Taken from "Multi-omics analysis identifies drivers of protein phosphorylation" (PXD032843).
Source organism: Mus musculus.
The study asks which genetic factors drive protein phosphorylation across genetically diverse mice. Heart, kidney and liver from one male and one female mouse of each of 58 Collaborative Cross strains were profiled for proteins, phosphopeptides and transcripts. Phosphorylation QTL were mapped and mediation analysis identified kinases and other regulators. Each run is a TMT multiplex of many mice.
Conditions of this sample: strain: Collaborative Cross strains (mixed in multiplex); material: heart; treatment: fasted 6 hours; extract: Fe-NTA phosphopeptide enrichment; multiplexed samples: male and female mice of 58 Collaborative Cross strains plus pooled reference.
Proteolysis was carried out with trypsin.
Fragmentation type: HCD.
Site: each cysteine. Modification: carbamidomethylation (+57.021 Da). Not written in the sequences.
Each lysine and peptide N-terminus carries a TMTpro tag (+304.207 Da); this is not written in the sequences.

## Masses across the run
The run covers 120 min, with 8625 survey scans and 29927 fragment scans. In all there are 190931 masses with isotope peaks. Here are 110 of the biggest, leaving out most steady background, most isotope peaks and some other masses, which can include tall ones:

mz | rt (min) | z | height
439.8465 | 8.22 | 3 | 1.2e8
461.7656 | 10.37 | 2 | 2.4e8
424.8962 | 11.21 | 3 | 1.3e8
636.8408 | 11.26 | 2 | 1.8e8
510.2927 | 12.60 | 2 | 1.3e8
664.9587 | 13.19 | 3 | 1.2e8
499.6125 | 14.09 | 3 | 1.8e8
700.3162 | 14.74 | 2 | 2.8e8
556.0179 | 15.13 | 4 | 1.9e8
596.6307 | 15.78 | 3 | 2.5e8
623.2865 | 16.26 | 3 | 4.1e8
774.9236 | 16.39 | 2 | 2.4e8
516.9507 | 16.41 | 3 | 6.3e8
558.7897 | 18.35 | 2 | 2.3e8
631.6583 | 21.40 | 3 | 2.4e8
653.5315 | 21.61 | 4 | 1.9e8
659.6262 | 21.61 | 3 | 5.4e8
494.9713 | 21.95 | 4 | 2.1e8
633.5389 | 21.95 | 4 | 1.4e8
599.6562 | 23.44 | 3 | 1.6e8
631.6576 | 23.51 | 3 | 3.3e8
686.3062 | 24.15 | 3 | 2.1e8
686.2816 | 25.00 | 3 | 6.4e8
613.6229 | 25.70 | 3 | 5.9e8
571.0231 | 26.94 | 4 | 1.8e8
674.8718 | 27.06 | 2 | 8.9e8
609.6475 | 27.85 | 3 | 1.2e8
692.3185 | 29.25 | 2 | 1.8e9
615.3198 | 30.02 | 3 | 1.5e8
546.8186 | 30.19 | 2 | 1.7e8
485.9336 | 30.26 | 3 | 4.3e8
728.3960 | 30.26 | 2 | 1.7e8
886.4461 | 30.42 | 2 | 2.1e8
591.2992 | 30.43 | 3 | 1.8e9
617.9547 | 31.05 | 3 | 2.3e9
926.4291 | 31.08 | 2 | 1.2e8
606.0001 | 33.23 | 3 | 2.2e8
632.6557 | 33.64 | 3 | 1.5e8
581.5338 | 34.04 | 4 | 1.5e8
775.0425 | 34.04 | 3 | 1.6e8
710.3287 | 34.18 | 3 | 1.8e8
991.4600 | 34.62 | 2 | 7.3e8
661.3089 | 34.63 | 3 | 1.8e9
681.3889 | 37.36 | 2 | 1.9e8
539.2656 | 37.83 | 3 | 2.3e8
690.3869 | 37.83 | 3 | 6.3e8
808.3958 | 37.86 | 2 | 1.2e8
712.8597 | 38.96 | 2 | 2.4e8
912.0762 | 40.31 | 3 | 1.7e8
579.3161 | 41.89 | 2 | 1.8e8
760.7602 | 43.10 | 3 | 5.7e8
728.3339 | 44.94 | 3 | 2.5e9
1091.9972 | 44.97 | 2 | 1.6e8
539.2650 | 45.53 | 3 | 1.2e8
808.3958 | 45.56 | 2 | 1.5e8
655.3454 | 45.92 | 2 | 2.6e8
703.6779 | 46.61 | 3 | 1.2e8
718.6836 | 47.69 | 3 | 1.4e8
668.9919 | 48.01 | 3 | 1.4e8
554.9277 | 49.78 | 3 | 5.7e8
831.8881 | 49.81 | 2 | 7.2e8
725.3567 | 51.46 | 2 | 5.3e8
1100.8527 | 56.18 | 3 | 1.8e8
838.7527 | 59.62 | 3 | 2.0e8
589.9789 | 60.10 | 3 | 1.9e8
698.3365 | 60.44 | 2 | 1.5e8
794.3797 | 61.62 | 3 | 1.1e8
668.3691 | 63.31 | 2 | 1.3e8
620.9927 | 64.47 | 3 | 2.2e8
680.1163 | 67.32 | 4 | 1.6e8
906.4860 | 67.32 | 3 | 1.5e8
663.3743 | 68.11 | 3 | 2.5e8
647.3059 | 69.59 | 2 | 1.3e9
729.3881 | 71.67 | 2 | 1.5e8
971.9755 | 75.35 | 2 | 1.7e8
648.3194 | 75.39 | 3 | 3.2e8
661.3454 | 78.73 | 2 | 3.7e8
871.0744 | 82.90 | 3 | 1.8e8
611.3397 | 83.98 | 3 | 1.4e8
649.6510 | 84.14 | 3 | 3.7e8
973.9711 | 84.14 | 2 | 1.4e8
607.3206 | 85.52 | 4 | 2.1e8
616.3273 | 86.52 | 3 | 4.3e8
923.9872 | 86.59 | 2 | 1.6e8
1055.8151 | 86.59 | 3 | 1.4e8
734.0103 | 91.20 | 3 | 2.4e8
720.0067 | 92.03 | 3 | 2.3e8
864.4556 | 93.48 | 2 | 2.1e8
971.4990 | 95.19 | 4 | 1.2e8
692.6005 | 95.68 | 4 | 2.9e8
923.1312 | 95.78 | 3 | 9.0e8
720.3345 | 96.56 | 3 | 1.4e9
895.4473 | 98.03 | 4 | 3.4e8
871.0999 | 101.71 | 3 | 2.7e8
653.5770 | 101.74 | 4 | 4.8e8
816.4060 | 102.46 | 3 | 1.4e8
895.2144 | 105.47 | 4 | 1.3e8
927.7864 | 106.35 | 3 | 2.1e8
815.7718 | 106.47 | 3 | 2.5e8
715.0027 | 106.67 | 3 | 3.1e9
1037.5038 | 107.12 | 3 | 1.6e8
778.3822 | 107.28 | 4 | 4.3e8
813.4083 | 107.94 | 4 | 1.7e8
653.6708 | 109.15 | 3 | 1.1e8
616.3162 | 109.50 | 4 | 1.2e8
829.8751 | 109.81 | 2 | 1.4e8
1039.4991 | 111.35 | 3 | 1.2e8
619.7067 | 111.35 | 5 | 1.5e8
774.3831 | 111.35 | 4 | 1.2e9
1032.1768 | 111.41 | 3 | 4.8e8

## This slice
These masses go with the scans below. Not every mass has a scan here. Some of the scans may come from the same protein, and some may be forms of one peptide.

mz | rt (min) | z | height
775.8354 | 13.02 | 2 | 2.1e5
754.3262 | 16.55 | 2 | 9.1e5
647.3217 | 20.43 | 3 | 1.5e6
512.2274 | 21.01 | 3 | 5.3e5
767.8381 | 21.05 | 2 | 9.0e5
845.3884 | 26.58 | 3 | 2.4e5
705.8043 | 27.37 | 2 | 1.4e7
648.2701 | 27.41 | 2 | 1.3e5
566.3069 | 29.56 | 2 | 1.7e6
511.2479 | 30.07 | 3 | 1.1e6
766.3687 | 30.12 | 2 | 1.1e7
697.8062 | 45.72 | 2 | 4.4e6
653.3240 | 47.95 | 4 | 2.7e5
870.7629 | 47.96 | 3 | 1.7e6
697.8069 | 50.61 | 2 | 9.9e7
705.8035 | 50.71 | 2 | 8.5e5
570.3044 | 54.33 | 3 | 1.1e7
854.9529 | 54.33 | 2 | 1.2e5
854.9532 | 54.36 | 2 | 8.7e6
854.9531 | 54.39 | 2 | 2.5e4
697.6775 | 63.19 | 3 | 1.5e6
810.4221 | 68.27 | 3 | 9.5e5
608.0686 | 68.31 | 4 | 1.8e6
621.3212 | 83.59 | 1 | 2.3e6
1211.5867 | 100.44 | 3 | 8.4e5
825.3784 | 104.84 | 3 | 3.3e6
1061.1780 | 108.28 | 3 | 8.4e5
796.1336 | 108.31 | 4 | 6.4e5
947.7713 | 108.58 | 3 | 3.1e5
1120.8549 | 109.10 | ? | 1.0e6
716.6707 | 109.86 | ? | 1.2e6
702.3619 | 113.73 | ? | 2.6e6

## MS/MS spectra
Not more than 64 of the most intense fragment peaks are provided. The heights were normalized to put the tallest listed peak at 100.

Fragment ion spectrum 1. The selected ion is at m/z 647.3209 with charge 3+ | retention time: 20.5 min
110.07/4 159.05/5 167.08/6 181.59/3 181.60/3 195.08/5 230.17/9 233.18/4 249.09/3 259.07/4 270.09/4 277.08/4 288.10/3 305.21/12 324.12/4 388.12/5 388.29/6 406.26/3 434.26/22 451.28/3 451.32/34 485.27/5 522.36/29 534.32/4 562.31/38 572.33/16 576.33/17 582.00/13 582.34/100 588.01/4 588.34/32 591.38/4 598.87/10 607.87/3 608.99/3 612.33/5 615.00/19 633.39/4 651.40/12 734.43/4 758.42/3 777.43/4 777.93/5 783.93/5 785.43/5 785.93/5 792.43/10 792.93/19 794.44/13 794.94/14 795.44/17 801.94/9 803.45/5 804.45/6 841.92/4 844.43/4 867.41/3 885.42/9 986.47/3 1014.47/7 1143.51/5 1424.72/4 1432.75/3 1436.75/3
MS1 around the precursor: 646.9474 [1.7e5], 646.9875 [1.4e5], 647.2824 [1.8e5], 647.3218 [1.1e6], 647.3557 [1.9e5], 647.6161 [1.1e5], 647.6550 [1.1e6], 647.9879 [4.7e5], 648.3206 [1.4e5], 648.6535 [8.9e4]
Ions assigned:
mz,ion
451.32,y1 +K
434.26,b1 +E
562.31,b2 +Q
406.26,a1
534.32,a2
305.21,whole tag
ID: EQLSTSEENS[Phospho]K
Posterior probability: 0.55
Runners-up: EQLS[Phospho]TSEENSK, probability 0.15; EQLSTS[Phospho]EENSK, probability 0.10; EQLST[Phospho]SEENSK, probability 0.10
The fragments leave the site open.
Protein: Alpha-S2-casein (CSN1S2, P02663, Bos taurus), a common contaminant

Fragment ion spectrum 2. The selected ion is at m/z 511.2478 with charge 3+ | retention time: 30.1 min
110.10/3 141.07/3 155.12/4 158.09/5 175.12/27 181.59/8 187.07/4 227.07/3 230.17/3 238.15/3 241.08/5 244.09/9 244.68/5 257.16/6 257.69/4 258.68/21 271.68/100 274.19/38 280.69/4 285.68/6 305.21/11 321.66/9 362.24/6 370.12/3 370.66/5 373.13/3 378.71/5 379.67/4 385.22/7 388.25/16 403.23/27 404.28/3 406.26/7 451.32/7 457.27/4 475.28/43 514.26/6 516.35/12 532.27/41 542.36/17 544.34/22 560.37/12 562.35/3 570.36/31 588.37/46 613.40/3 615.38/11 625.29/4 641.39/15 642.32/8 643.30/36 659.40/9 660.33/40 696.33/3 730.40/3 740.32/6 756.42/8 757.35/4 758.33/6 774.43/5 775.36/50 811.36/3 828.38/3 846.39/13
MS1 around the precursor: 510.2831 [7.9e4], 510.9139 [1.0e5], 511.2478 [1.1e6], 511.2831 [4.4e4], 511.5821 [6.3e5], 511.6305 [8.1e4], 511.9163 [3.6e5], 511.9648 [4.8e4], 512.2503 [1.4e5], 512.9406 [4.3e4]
Ions assigned:
mz,ion
175.12,y1 +R
274.19,y2 +V
403.23,y3 +E
532.27,y4 +E
660.33,y5 +Q
775.36,y6 +D
846.39,y7 +A
406.26,b1 +T
158.09,y1-17
257.16,y2-17
385.22,y3-18
514.26,y4-18
642.32,y5-18
643.30,y5-17
321.66,y5-18^2+
757.35,y6-18
758.33,y6-17
379.67,y6-17^2+
828.38,y7-18
475.28,b2-98
588.37,b3-98
659.40,b4-98
774.43,b5-98
187.07,int. AD
244.09,int. DQ
373.13,int. DQE
305.21,whole tag
ID: TS[Phospho]LADQEEVR
Posterior probability: 0.95
Runners-up: n/a
Protein: Phospholipid-transporting ATPase IA (Atp8a1, P70704)

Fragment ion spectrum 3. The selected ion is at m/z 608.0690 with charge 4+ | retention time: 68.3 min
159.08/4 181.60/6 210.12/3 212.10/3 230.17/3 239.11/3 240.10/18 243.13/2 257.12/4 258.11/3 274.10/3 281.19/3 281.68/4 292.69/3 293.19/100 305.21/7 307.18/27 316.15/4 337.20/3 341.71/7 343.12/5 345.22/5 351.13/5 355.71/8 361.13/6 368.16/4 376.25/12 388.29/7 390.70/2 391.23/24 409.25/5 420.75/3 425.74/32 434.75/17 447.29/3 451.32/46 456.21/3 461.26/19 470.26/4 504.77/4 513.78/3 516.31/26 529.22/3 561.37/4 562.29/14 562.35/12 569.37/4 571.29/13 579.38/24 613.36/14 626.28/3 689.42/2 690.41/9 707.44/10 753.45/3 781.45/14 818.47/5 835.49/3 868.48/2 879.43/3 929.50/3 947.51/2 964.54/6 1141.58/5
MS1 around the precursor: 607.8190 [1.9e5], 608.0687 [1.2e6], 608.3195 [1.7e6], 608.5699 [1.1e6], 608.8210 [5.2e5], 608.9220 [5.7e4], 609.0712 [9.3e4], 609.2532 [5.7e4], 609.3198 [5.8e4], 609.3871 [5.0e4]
Ions assigned:
mz,ion
451.32,y1 +K
579.38,y2 +Q
707.44,y3 +Q
835.49,y4 +Q
964.54,y5 +E
376.25,b1 +A
447.29,b2 +A
879.43,b6
561.37,y2-18
562.35,y2-17
281.68,y2-17^2+
689.42,y3-18
690.41,y3-17
818.47,y4-17
947.51,y5-17
516.31,b3-98
613.36,b4-98
781.45,b6-98
868.48,b7-98
1141.58,b10-98
274.10,int. ASD
316.15,int. SDL
361.13,int. SASD
529.22,int. PASASD
305.21,whole tag
ID: AAS[Phospho]PPASASDLIEQQQK
Posterior probability: 0.99
Runners-up: n/a
Protein: Striatin-interacting protein 1 (Strip1, Q8C079)

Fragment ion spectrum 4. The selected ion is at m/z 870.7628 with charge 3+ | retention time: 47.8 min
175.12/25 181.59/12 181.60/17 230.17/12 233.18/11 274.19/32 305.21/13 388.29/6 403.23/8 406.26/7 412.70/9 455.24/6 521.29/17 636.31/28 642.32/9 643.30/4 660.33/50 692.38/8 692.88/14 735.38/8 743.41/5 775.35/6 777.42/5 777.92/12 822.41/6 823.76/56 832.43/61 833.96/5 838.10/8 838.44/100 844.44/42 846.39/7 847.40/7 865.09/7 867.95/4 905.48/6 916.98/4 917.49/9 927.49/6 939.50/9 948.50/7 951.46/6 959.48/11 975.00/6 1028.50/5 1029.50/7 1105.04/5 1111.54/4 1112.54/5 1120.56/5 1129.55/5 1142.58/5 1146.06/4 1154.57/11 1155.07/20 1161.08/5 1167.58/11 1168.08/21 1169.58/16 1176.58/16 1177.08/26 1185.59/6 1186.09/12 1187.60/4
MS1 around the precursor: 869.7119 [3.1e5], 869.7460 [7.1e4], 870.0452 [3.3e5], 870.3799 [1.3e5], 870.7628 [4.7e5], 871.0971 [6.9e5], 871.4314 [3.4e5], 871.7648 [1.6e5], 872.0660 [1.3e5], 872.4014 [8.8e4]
Relative to scan 2, the neutral mass is about 1078.54 Da heavier. The peaks in common include scan 2's b1, y1, y2, y3, y5, y6 and y7.
Ions assigned:
mz,ion
175.12,y1 +R
274.19,y2 +V
403.23,y3 +E
660.33,y5 +QE
775.35,y6 +D
846.39,y7 +A
959.48,y8 +L
406.26,b1 +T
521.29,b2 +D
636.31,b3 +D
735.38,b4 +V
822.41,b5 +S
951.46,b6 +E
692.38,b7^2+ +K
642.32,y5-18
643.30,y5-17
1028.50,y9-98
1129.55,y10-98
777.42,b9-98^2+
833.96,b10-98^2+
838.10,precursor-98^3+
865.09,precursor-17^3+
305.21,whole tag
1029.50,y9-98 isotope
ID: TDDVSEKTS[Phospho]LADQEEVR
Posterior probability: 0.95
Runners-up: n/a
Protein: Phospholipid-transporting ATPase IA (Atp8a1, P70704)

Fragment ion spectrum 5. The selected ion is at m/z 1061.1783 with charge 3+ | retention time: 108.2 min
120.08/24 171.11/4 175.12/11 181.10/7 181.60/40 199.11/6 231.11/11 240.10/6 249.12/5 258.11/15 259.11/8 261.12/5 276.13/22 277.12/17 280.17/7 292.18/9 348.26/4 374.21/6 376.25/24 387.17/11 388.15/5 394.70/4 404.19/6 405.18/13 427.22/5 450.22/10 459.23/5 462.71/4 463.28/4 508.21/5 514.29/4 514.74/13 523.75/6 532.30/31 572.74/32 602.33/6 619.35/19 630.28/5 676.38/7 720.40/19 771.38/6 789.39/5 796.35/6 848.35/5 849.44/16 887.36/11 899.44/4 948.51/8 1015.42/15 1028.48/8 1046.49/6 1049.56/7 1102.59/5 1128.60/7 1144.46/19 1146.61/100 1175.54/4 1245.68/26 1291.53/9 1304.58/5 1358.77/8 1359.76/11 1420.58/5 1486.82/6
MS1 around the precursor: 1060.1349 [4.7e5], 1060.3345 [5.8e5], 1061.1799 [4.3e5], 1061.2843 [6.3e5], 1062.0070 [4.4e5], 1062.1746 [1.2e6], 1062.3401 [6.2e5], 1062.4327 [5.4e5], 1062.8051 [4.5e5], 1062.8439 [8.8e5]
Ions assigned:
mz,ion
175.12,y1 +R
619.35,y5
720.40,y6 +T
849.44,y7 +E
948.51,y8 +V
1049.56,y9 +T
1146.61,y10 +P
1245.68,y11 +V
1358.77,y12 +I
1486.82,y13 +Q
376.25,b1 +A
463.28,b2 +S
630.28,b3 +S[Phospho]
887.36,b5 +PC
1015.42,b6 +Q
1144.46,b7 +E
1291.53,b8 +F
1420.58,b9 +E
602.33,y5-17
1128.60,y10-18
532.30,b3-98
789.39,b5-98
1046.49,b7-98
348.26,a1
171.11,int. PT-28
181.10,int. PT-18
199.11,int. PT
240.10,int. QE-18
249.12,int. EF-28
258.11,int. QE
259.11,int. EF-18
261.12,int. PY
276.13,int. QF
277.12,int. EF
374.21,int. PYL
387.17,int. QEF-18
404.19,int. QFQ
405.18,int. QEF
427.22,int. PTVE
120.08,imm. F
1359.76,y12 isotope
ID: ASS[Phospho]PCQEFEQFQIVPTVETPYLAR
Posterior probability: 0.98
Runners-up: n/a
Protein: Kinesin-like protein KIF1B (Kif1b, Q60575)

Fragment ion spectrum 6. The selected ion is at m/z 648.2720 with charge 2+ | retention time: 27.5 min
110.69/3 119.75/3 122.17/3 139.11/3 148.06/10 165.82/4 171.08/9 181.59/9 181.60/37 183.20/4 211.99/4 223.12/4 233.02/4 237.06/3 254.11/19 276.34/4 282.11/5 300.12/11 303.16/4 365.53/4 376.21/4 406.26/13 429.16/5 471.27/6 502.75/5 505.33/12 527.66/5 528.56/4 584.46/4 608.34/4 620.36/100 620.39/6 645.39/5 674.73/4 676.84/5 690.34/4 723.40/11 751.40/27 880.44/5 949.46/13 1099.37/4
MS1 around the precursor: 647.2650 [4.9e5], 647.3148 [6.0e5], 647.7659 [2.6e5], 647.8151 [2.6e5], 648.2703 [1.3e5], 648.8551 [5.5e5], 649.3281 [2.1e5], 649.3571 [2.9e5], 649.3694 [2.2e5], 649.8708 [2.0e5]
Ions assigned:
mz,ion
148.06,y1 +E
406.26,b1 +T
505.33,b2 +V
620.36,b3 +D
751.40,b4 +M
880.44,b5 +E
949.46,b6-98
723.40,a4
ID: TVDMES[Phospho]TE
Posterior probability: 0.80
Runners-up: TVDMEST[Phospho]E, probability 0.15
The fragments leave the site open.
Protein: Alpha-S2-casein (CSN1S2, P02663, Bos taurus), a common contaminant

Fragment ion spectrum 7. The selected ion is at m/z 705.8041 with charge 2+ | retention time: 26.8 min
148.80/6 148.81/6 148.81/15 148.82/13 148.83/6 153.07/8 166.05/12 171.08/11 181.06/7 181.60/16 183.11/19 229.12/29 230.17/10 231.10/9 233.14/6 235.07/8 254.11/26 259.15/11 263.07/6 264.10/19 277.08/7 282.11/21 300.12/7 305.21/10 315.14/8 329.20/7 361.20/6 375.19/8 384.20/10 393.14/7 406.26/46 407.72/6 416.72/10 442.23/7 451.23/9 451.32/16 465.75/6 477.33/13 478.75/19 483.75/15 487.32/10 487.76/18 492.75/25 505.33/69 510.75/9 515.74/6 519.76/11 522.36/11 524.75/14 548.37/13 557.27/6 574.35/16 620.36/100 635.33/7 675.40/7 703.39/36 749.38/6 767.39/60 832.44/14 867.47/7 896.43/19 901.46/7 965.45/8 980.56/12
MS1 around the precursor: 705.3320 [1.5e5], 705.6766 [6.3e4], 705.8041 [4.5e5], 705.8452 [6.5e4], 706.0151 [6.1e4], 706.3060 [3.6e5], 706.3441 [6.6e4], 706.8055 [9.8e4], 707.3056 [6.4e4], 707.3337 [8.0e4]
Ions assigned:
mz,ion
406.26,b1 +T
505.33,b2 +V
620.36,b3 +D
767.39,b4 +M[Oxidation]
896.43,b5 +E
229.12,y2-18
487.32,b2-18
703.39,b4-64
749.38,b4-18
832.44,b5-64
965.45,b6-98
477.33,a2
305.21,whole tag
ID: TVDM[Oxidation]ES[Phospho]TEV
Posterior probability: 0.70
Runners-up: TVDM[Oxidation]EST[Phospho]EV, probability 0.30
The fragments leave the site open.
Protein: Alpha-S2-casein (CSN1S2, P02663, Bos taurus), a common contaminant

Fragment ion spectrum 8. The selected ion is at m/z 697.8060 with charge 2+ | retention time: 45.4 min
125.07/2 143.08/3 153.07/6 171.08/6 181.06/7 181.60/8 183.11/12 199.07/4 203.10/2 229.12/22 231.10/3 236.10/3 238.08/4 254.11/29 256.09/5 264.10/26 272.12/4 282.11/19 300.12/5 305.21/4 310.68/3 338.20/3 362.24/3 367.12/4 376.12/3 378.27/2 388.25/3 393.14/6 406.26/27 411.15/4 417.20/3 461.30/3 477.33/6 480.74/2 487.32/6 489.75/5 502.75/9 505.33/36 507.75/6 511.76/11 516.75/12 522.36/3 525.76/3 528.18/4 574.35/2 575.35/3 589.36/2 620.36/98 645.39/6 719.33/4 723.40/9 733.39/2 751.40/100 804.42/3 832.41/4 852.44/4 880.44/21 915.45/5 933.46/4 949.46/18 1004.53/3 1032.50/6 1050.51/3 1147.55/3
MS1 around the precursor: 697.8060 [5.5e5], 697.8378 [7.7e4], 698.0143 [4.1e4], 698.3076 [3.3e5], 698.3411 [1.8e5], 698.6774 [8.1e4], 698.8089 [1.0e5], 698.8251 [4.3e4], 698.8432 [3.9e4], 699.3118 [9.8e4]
Ions assigned:
mz,ion
406.26,b1 +T
505.33,b2 +V
620.36,b3 +D
751.40,b4 +M
880.44,b5 +E
229.12,y2-18
417.20,y4-98
487.32,b2-18
733.39,b4-18
949.46,b6-98
1050.51,b7-98
378.27,a1
477.33,a2
723.40,a4
852.44,a5
203.10,int. TE-28
231.10,int. TE
376.12,int. DME
305.21,whole tag
ID: TVDMES[Phospho]TEV
Posterior probability: 0.85
Runners-up: TVDMEST[Phospho]EV, probability 0.15
The fragments leave the site open.
Protein: Alpha-S2-casein (CSN1S2, P02663, Bos taurus), a common contaminant

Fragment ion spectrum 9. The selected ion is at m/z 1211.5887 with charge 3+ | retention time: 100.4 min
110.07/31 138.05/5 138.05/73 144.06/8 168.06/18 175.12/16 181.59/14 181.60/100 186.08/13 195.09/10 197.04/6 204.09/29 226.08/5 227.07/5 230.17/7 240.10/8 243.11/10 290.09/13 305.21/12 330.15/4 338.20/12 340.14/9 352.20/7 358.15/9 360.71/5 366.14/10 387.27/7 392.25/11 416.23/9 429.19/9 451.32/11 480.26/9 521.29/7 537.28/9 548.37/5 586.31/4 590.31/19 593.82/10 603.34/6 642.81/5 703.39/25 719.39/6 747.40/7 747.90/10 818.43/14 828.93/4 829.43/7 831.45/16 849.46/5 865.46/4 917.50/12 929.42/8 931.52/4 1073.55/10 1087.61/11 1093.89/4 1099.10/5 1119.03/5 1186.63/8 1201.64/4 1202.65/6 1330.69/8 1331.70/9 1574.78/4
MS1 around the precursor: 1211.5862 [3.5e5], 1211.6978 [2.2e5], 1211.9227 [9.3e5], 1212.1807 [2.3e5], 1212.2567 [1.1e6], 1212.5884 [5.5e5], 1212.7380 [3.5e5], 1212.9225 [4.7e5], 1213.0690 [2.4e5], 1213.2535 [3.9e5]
Ions assigned:
mz,ion
175.12,y1 +R
387.27,y3 +VI
603.34,y5 +SE
818.43,y7 +SQ
917.50,y8 +V
1087.61,y10 +GI
1201.64,y11 +N
1330.69,y12 +E
392.25,b1 +S
521.29,b2 +E
929.42,b5 +S[Phospho]LQ
586.31,y5-17
590.31,b3-98
703.39,b4-98
831.45,b5-98
1073.55,b7-98
1186.63,b8-98
747.40,b11-98^2+
828.93,b12-98^2+
358.15,int. HGY
429.19,int. HGYA
110.07,imm. H
305.21,whole tag
747.90,b11-98^2+ isotope
829.43,b12-98^2+ isotope
1202.65,y11 isotope
1331.70,y12 isotope
ID: SES[Phospho]LQQNLLHGYAFSQDENGIVSQSEVIR
Posterior probability: 0.98
Runners-up: n/a
Protein: Phospholipid-transporting ATPase IA (Atp8a1, P70704)

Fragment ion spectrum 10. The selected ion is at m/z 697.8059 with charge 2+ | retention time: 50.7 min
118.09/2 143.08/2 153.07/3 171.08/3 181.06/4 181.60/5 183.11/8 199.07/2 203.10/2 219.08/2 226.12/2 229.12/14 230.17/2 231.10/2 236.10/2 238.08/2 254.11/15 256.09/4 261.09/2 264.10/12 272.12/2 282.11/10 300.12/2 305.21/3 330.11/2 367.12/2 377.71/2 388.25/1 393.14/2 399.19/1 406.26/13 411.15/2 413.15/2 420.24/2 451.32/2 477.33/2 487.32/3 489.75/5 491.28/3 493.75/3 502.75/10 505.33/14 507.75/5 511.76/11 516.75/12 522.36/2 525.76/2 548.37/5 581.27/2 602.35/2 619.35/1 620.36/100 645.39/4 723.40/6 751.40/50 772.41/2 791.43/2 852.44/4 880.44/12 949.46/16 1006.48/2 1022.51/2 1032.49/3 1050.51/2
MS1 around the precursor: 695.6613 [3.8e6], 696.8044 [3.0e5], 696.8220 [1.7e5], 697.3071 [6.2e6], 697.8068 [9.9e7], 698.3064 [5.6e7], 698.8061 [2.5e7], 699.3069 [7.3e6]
Same precursor as scan 8, but 5 min later. Shared peaks include scan 8's b1, b2, b3, b4 and b5.
Ions assigned:
mz,ion
118.09,y1 +V
406.26,b1 +T
505.33,b2 +V
620.36,b3 +D
751.40,b4 +M
880.44,b5 +E
229.12,y2-18
487.32,b2-18
602.35,b3-18
949.46,b6-98
1050.51,b7-98
477.33,a2
723.40,a4
852.44,a5
203.10,int. TE-28
231.10,int. TE
261.09,int. ME
305.21,whole tag
ID: TVDMES[Phospho]TEV
Posterior probability: 0.90
Runners-up: TVDMEST[Phospho]EV, probability 0.10
The fragments leave the site open.
Protein: Alpha-S2-casein (CSN1S2, P02663, Bos taurus), a common contaminant

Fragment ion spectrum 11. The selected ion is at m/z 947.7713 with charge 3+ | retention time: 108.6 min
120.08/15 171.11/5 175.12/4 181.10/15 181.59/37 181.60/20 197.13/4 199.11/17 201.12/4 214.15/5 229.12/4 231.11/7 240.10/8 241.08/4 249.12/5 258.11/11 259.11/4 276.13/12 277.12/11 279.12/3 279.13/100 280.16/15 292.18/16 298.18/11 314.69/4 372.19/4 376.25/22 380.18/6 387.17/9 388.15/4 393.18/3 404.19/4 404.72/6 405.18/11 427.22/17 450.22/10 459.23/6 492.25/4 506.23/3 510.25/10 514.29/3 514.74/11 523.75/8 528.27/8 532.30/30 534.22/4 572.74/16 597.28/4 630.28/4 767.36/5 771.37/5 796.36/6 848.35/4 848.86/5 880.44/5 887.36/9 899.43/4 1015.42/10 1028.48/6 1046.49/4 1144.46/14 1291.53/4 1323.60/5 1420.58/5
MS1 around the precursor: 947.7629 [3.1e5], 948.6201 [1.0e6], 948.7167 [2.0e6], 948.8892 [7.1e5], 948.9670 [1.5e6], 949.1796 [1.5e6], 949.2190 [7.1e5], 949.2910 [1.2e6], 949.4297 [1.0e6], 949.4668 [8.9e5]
Relative to scan 5, this peptide measures about 340.22 Da lighter. Shared peaks include that scan's b1, b3, b5, b6, b7, b8 and b9. Shifted by that mass: that scan's y5 to 279.13 (y2 here), y6 to 380.18 (y3 here).
Ions assigned:
mz,ion
279.13,y2 +PY
380.18,y3 +T
376.25,b1 +A
630.28,b3 +SS[Phospho]
887.36,b5 +PC
1015.42,b6 +Q
1144.46,b7 +E
1291.53,b8 +F
1420.58,b9 +E
532.30,b3-98
1046.49,b7-98
280.16,int. VPT-18
298.18,int. VPT
387.17,int. QEF-18
404.19,int. QFQ
405.18,int. QEF
427.22,int. PTVE
528.27,int. PTVET
534.22,int. QEFE
120.08,imm. F
ID: ASS[Phospho]PCQEFEQFQIVPTVETPY
Posterior probability: 0.80
Runners-up: AS[Phospho]SPCQEFEQFQIVPTVETPY, probability 0.10
The fragments leave the site open.
Protein: Kinesin-like protein KIF1B (Kif1b, Q60575)

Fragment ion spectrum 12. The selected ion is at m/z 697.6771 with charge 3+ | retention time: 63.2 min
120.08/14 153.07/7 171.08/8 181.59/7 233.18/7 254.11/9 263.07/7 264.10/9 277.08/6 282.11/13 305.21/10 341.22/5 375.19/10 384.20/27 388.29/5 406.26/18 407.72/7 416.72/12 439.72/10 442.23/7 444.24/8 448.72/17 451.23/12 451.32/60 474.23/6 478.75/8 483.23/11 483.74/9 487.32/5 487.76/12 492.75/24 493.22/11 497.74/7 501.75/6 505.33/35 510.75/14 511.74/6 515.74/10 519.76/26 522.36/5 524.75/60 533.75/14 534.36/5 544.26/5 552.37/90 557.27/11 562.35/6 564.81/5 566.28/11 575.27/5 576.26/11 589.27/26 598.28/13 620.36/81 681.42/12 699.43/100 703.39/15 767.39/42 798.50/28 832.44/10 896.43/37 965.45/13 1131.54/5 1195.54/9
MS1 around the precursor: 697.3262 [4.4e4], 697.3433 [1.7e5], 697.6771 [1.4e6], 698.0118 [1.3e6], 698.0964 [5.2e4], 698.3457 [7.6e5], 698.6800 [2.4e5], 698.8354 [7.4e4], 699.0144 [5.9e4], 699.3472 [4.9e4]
Compared with scan 8, this peptide measures about 696.41 Da heavier. Recurring here: scan 8's b1, b2 and b3.
Ions assigned:
mz,ion
451.32,y1 +K
552.37,y2 +T
699.43,y3 +F
798.50,y4 +V
406.26,b1 +T
505.33,b2 +V
620.36,b3 +D
767.39,b4 +M[Oxidation]
896.43,b5 +E
534.36,y2-18
681.42,y3-18
341.22,y3-18^2+
487.32,b2-18
703.39,b4-64
832.44,b5-64
965.45,b6-98
1195.54,b8-98
263.07,int. DM[Oxidation]
277.08,int. M[Oxidation]E
120.08,imm. F
305.21,whole tag
ID: TVDM[Oxidation]ES[Phospho]TEVFTK
Posterior probability: 0.90
Runners-up: TVDM[Oxidation]EST[Phospho]EVFTK, probability 0.10
The fragments leave the site open.
Protein: Alpha-S2-casein (CSN1S2, P02663, Bos taurus), a common contaminant

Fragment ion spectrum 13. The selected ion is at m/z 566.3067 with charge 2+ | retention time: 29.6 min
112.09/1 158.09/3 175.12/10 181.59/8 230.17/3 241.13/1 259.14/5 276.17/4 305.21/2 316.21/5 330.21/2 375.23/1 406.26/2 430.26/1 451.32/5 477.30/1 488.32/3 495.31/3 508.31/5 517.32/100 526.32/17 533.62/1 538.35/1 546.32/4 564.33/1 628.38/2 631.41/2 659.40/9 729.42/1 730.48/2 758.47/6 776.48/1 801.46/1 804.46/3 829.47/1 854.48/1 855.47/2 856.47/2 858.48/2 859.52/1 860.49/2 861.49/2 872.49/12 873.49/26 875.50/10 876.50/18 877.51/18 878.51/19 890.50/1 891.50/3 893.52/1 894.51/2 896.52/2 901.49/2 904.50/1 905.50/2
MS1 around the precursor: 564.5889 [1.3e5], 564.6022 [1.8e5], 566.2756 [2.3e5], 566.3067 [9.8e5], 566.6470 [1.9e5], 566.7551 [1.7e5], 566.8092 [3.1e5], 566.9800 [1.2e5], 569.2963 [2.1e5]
Ions assigned:
mz,ion
175.12,y1 +R
276.17,y2 +T
375.23,y3 +V
488.32,y4 +L
406.26,b1 +T
477.30,b2 +A
158.09,y1-17
259.14,y2-17
628.38,y6-98
546.32,b3-98
659.40,b4-98
758.47,b5-98
859.52,b6-98
517.32,precursor-98^2+
112.09,imm. R-17
305.21,whole tag
ID: TAS[Phospho]LVTR
Posterior probability: 0.99
Runners-up: n/a
Protein: Serine/threonine-protein kinase TAO1 (Taok1, Q5F2E8)

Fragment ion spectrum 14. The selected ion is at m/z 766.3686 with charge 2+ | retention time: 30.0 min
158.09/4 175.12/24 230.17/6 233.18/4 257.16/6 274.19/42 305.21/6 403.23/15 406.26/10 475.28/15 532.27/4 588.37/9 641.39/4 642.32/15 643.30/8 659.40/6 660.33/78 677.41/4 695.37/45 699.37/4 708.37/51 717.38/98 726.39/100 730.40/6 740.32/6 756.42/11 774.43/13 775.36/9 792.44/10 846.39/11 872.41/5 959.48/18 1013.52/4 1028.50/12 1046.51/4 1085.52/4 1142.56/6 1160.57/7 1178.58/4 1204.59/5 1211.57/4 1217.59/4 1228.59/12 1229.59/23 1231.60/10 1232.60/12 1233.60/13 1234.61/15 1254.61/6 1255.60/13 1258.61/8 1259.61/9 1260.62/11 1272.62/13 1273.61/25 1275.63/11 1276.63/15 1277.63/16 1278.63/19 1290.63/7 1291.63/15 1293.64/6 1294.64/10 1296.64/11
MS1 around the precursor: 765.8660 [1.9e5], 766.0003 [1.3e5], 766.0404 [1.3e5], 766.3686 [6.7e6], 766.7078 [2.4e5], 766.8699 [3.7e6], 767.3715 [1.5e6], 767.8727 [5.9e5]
Same neutral mass as scan 2, in a different charge state and at about the same time. Recurring here: scan 2's b1, y1, y2, y3, y4, y5, y6 and y7.
Ions assigned:
mz,ion
175.12,y1 +R
274.19,y2 +V
403.23,y3 +E
532.27,y4 +E
660.33,y5 +Q
775.36,y6 +D
846.39,y7 +A
959.48,y8 +L
406.26,b1 +T
872.41,b5
158.09,y1-17
257.16,y2-17
642.32,y5-18
643.30,y5-17
1028.50,y9-98
475.28,b2-98
588.37,b3-98
659.40,b4-98
774.43,b5-98
1160.57,b8-98
717.38,precursor-98^2+
305.21,whole tag
ID: TS[Phospho]LADQEEVR
Posterior probability: 0.99
Runners-up: n/a
Protein: Phospholipid-transporting ATPase IA (Atp8a1, P70704)

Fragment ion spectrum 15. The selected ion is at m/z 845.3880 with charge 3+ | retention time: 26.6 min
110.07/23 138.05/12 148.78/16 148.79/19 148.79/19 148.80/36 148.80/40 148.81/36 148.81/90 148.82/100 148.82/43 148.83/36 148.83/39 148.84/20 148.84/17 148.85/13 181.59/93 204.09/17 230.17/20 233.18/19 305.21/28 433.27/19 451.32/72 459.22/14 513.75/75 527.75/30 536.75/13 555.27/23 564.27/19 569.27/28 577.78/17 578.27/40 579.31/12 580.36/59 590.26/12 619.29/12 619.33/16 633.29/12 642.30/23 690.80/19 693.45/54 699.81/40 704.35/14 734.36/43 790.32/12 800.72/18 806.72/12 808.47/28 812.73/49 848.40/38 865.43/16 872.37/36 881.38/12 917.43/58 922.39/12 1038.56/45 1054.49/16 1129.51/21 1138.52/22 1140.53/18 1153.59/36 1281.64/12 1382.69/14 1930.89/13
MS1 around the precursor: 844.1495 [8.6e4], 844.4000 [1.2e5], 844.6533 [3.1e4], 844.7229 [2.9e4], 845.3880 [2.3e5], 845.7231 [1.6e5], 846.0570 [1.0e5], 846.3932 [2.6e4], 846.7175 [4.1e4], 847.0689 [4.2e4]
Ions assigned:
mz,ion
451.32,y1 +K
580.36,y2 +E
693.45,y3 +L
808.47,y4 +D
1038.56,y6 +TE
1153.59,y7 +D
1281.64,y8 +Q
1382.69,y9 +T
433.27,b1 +Q
619.33,b3 +GE
734.36,b4 +D
848.40,b5 +N
917.43,b6-98
1054.49,b7-98
527.75,b7-98^2+
578.27,b8-98^2+
642.30,b9-98^2+
699.81,b10-98^2+
790.32,b11-18^2+
872.37,b13-98^2+
812.73,precursor-98^3+
110.07,imm. H
305.21,whole tag
ID: QGEDNS[Phospho]HTQDTEDLEK
Posterior probability: 0.99
Runners-up: n/a
Protein: Protein LYRIC (Mtdh, Q80WJ7)

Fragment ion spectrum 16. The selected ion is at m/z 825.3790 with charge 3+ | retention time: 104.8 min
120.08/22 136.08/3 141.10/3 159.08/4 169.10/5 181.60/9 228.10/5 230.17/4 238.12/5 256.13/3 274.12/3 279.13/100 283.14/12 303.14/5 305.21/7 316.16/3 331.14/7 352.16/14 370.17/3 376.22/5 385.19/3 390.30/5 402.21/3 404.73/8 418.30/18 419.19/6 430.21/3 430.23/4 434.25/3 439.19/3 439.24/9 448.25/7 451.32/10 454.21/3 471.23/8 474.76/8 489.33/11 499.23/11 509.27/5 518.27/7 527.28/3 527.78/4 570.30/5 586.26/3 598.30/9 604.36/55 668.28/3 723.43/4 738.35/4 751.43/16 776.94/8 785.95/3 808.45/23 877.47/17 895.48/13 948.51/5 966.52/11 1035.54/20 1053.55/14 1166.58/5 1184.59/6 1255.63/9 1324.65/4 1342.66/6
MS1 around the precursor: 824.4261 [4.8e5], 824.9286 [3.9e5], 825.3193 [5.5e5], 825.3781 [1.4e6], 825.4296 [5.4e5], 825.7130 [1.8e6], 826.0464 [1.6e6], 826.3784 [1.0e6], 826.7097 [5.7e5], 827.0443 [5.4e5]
Ions assigned:
mz,ion
279.13,y2 +PY
418.30,b1 +L
489.33,b2 +A
604.36,b3 +D
751.43,b4 +F
808.45,b5 +G
895.48,b6 +S
966.52,b7 +A
1053.55,b8 +S
1184.59,b9 +M
1255.63,b10 +A
1342.66,b11 +S
419.19,y4-98
877.47,b6-18
948.51,b7-18
1035.54,b8-18
1166.58,b9-18
1324.65,b11-18
390.30,a1
723.43,a4
141.10,int. PA-28
159.08,int. SA
169.10,int. PA
238.12,int. ASP-18
256.13,int. ASP
283.14,int. PAN
370.17,int. SPAN
120.08,imm. F
136.08,imm. Y
305.21,whole tag
ID: LADFGSASMASPANSFVGT[Phospho]PY
Posterior probability: 0.65
Runners-up: LADFGSASMASPANS[Phospho]FVGTPY, probability 0.25; LADFGSASMAS[Phospho]PANSFVGTPY, probability 0.10
The fragments leave the site open.
Protein: Serine/threonine-protein kinase TAO1 (Taok1, Q5F2E8) (or a close relative)

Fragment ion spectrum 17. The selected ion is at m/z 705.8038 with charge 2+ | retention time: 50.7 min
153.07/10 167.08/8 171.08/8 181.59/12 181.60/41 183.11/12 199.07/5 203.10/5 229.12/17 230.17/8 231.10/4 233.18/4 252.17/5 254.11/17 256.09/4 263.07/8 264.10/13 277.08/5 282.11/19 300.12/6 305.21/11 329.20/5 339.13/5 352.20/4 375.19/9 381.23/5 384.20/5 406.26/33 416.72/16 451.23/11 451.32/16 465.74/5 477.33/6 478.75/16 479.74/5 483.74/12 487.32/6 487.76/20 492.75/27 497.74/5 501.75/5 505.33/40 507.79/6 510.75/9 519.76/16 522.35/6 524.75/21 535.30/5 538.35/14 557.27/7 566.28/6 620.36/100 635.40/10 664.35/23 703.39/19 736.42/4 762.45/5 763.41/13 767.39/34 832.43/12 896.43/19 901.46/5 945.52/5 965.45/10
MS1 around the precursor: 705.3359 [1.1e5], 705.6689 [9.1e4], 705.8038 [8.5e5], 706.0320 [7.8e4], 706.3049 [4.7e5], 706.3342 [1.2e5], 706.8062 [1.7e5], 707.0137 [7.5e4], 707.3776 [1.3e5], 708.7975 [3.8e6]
Against scan 8, the neutral mass is about 16.00 Da heavier. Shared peaks include that scan's b1, b2 and b3. Moved by the same mass: that scan's b4 to 767.39, b5 to 896.43.
Ions assigned:
mz,ion
406.26,b1 +T
505.33,b2 +V
620.36,b3 +D
767.39,b4 +M[Oxidation]
896.43,b5 +E
229.12,y2-18
487.32,b2-18
703.39,b4-64
832.43,b5-64
965.45,b6-98
477.33,a2
305.21,whole tag
ID: TVDM[Oxidation]ES[Phospho]TEV
Posterior probability: 0.70
Runners-up: TVDM[Oxidation]EST[Phospho]EV, probability 0.25
The fragments leave the site open.
Protein: Alpha-S2-casein (CSN1S2, P02663, Bos taurus), a common contaminant

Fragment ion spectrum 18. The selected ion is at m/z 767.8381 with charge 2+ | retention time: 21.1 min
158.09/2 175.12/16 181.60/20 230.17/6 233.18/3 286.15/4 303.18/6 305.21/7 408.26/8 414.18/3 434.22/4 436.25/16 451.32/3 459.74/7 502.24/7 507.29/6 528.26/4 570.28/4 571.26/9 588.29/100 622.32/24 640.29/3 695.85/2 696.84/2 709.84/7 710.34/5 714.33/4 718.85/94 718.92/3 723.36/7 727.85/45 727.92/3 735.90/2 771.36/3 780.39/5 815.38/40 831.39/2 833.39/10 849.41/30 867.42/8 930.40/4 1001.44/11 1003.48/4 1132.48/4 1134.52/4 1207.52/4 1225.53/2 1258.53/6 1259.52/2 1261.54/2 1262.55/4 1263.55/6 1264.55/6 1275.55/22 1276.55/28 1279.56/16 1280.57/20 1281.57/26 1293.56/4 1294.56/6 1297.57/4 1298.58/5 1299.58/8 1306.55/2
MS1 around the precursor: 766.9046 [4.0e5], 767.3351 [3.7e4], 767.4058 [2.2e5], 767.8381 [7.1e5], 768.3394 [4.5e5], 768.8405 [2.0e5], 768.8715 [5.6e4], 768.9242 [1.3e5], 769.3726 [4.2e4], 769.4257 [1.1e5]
Ions assigned:
mz,ion
175.12,y1 +R
303.18,y2 +Q
434.22,y3 +M
588.29,y5 +PG
436.25,b1 +M
507.29,b2 +A
622.32,b3 +D
723.36,b4 +T
780.39,b5 +G
158.09,y1-17
286.15,y2-17
571.26,y5-17
714.33,y7-98
815.38,y8-98
930.40,y9-98
1001.44,y10-98
849.41,b6-98
1003.48,b8-98
1134.52,b9-98
408.26,a1
718.85,precursor-98^2+
414.18,int. PGMQ
305.21,whole tag
ID: MADTGS[Phospho]PGMQR
Posterior probability: 0.99
Runners-up: n/a
Protein: Kinesin-like protein KIF1B (Kif1b, Q60575)

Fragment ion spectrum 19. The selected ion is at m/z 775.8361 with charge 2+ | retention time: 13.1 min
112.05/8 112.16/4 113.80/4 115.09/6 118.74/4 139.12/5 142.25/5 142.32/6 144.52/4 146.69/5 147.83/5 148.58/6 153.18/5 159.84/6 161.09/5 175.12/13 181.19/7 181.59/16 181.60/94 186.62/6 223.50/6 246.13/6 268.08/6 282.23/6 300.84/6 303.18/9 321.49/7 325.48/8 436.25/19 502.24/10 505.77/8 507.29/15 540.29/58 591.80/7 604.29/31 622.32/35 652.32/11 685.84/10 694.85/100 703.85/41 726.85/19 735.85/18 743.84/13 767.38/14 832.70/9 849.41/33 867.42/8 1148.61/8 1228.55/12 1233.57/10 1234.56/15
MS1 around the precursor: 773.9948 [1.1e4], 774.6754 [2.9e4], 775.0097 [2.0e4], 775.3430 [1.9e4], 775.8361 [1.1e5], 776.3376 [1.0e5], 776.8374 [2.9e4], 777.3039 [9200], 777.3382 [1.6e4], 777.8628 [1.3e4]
Against scan 18, the neutral mass is about 16.00 Da heavier. Recurring here: scan 18's b1, b2, b3, y1 and y2. Shifted by that mass: scan 18's y5 to 604.29.
Ions assigned:
mz,ion
175.12,y1 +R
303.18,y2 +Q
604.29,y5 +PGM[Oxidation]
436.25,b1 +M
507.29,b2 +A
622.32,b3 +D
540.29,y5-64
849.41,b6-98
726.85,precursor-98^2+
743.84,precursor-64^2+
ID: MADTGS[Phospho]PGM[Oxidation]QR
Posterior probability: 0.85
Runners-up: MADT[Phospho]GSPGM[Oxidation]QR, probability 0.10
The fragments leave the site open.
Protein: Kinesin-like protein KIF1B (Kif1b, Q60575)

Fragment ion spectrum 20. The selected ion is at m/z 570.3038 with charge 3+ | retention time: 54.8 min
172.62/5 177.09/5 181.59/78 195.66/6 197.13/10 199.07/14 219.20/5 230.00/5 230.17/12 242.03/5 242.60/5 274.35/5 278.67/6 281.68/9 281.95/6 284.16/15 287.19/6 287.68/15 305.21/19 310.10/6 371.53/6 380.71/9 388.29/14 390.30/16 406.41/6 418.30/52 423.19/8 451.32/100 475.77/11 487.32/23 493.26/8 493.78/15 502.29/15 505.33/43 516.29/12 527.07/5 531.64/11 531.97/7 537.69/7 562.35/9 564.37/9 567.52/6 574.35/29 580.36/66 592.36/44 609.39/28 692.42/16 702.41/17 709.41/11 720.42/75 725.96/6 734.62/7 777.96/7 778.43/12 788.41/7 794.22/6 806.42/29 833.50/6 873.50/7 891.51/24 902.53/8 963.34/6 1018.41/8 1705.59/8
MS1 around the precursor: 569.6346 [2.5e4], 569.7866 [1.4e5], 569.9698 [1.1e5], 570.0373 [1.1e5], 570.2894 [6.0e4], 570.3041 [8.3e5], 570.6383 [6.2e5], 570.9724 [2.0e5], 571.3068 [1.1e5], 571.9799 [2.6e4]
Ions assigned:
mz,ion
451.32,y1 +K
580.36,y2 +E
709.41,y3 +E
418.30,b1 +L
505.33,b2 +S
592.36,b3 +S
720.42,b4 +Q
833.50,b5 +L
562.35,y2-18
281.68,y2-18^2+
778.43,y4-98
891.51,y5-98
487.32,b2-18
574.35,b3-18
702.41,b4-18
902.53,b6-98
390.30,a1
564.37,a3
692.42,a4
305.21,whole tag
ID: LSSQLS[Phospho]EEK
Posterior probability: 0.99
Runners-up: n/a
Protein: Protein LYRIC (Mtdh, Q80WJ7)

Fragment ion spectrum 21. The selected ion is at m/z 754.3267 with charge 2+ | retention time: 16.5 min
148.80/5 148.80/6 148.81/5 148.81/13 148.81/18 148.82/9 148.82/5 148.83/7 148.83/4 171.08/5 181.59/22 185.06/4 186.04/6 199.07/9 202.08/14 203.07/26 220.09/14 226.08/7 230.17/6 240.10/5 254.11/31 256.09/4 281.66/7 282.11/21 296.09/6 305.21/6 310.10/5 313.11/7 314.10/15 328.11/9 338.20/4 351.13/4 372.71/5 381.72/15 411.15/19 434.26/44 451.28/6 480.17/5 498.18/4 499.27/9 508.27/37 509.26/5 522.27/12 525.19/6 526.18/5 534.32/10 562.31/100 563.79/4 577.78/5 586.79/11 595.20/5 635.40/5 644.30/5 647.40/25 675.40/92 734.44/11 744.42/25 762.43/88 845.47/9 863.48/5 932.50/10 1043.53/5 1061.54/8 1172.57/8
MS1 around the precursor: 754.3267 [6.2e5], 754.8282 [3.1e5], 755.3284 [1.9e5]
Ions assigned:
mz,ion
220.09,y2 +NS
434.26,b1 +E
562.31,b2 +Q
675.40,b3 +L
762.43,b4 +S
863.48,b5 +T
202.08,y2-18
203.07,y2-17
744.42,b4-18
845.47,b5-18
932.50,b6-98
1061.54,b7-98
534.32,a2
647.40,a3
734.44,a4
305.21,whole tag
ID: EQLSTS[Phospho]EENS
Posterior probability: 0.98
Runners-up: n/a
Protein: Alpha-S2-casein (CSN1S2, P02663, Bos taurus), a common contaminant

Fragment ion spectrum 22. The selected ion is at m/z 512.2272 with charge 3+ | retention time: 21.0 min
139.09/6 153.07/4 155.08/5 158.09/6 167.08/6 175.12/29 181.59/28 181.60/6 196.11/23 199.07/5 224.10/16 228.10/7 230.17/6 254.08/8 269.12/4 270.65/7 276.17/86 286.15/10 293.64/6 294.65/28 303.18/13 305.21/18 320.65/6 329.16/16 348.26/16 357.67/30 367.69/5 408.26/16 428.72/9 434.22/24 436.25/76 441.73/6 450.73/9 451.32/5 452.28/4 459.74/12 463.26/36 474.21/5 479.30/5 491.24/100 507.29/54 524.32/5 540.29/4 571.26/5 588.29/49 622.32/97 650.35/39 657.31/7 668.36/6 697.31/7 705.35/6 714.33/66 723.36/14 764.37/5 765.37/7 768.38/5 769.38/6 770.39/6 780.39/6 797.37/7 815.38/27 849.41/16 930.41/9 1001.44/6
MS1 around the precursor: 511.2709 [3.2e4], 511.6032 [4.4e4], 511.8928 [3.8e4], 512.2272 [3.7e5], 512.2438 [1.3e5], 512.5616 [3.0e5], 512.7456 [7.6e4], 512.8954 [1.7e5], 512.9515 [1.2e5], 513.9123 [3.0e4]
The same neutral mass as scan 18, in a different charge state and at about the same time. Recurring here: that scan's b2, b3, b4, b5, y1, y2, y3 and y5.
Ions assigned:
mz,ion
175.12,y1 +R
303.18,y2 +Q
434.22,y3 +M
491.24,y4 +G
588.29,y5 +P
294.65,y5^2+
436.25,b1 +M
507.29,b2 +A
622.32,b3 +D
723.36,b4 +T
780.39,b5 +G
158.09,y1-17
286.15,y2-17
474.21,y4-17
571.26,y5-17
657.31,y6-98
329.16,y6-98^2+
714.33,y7-98
357.67,y7-98^2+
815.38,y8-98
930.41,y9-98
1001.44,y10-98
705.35,b4-18
849.41,b6-98
408.26,a1
479.30,a2
155.08,int. PG
305.21,whole tag
ID: MADTGS[Phospho]PGMQR
Posterior probability: 0.99
Runners-up: n/a
Protein: Kinesin-like protein KIF1B (Kif1b, Q60575)

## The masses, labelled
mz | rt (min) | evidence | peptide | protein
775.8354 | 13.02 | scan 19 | MADTGS[Phospho]PGM[Oxidation]QR (site uncertain) | Kif1b
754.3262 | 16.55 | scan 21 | EQLSTS[Phospho]EENS | CSN1S2 of Bos taurus, a contaminant
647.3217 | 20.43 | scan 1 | EQLSTSEENS[Phospho]K (site uncertain) | CSN1S2 of Bos taurus, a contaminant
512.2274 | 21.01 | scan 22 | MADTGS[Phospho]PGMQR | Kif1b
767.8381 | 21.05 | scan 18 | MADTGS[Phospho]PGMQR | Kif1b
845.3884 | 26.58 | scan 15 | QGEDNS[Phospho]HTQDTEDLEK | Mtdh
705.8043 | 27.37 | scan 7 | TVDM[Oxidation]ES[Phospho]TEV (site uncertain) | CSN1S2 of Bos taurus, a contaminant
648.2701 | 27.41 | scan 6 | TVDMES[Phospho]TE (site uncertain) | CSN1S2 of Bos taurus, a contaminant
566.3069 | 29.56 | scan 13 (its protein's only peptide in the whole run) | TAS[Phospho]LVTR | Taok1 (rests on one peptide)
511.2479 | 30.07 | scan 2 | TS[Phospho]LADQEEVR | Atp8a1
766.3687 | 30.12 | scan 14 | TS[Phospho]LADQEEVR | Atp8a1
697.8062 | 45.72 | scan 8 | TVDMES[Phospho]TEV (site uncertain) | CSN1S2 of Bos taurus, a contaminant
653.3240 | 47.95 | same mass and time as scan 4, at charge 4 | TDDVSEKTS[Phospho]LADQEEVR | Atp8a1
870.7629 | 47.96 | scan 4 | TDDVSEKTS[Phospho]LADQEEVR | Atp8a1
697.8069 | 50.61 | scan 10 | TVDMES[Phospho]TEV (site uncertain) | CSN1S2 of Bos taurus, a contaminant
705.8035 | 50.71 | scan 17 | TVDM[Oxidation]ES[Phospho]TEV (site uncertain) | CSN1S2 of Bos taurus, a contaminant
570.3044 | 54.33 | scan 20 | LSSQLS[Phospho]EEK | Mtdh
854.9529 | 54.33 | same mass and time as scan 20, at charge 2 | LSSQLS[Phospho]EEK | Mtdh
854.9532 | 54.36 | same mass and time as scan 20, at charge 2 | LSSQLS[Phospho]EEK | Mtdh
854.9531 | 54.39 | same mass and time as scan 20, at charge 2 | LSSQLS[Phospho]EEK | Mtdh
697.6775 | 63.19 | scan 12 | TVDM[Oxidation]ES[Phospho]TEVFTK (site uncertain) | CSN1S2 of Bos taurus, a contaminant
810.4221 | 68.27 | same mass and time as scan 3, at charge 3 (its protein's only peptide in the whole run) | AAS[Phospho]PPASASDLIEQQQK | Strip1 (rests on one peptide)
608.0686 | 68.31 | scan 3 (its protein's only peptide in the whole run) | AAS[Phospho]PPASASDLIEQQQK | Strip1 (rests on one peptide)
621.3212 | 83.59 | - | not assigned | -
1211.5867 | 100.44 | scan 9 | SES[Phospho]LQQNLLHGYAFSQDENGIVSQSEVIR | Atp8a1
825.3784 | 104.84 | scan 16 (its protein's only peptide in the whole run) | LADFGSASMASPANSFVGT[Phospho]PY (site uncertain) | Taok1 (or a close relative) (rests on one peptide)
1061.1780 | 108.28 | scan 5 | ASS[Phospho]PCQEFEQFQIVPTVETPYLAR | Kif1b
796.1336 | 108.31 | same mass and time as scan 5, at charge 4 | ASS[Phospho]PCQEFEQFQIVPTVETPYLAR | Kif1b
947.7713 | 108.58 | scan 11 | ASS[Phospho]PCQEFEQFQIVPTVETPY (site uncertain) | Kif1b
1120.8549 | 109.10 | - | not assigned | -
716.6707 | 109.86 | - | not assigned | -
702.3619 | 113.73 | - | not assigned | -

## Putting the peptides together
- Scans 1, 6, 7, 8, 10, 12, 17 and 21: 5 peptides of Alpha-S2-casein (CSN1S2, P02663, Bos taurus), a common contaminant. These scans cover residues 141-151 and 153-164 of its 222 residues.
- Scans 2, 4, 9 and 14: 3 peptides of Phospholipid-transporting ATPase IA (Atp8a1, P70704). These scans cover residues 21-37 and 1124-1152 of its 1164 residues.
- Scans 5, 11, 18, 19 and 22: 3 peptides of Kinesin-like protein KIF1B (Kif1b, Q60575). These scans cover residues 1449-1459 and 1657-1680 of its 1816 residues.
- Scans 13 and 16: 2 peptides of Serine/threonine-protein kinase TAO1 (Taok1, Q5F2E8). These scans cover residues 167-187 and 443-449 of its 1001 residues. 1 of the peptides could also come from a close relative.
- Scans 15 and 20: 2 peptides of Protein LYRIC (Mtdh, Q80WJ7). These scans cover residues 292-300 and 449-464 of its 579 residues.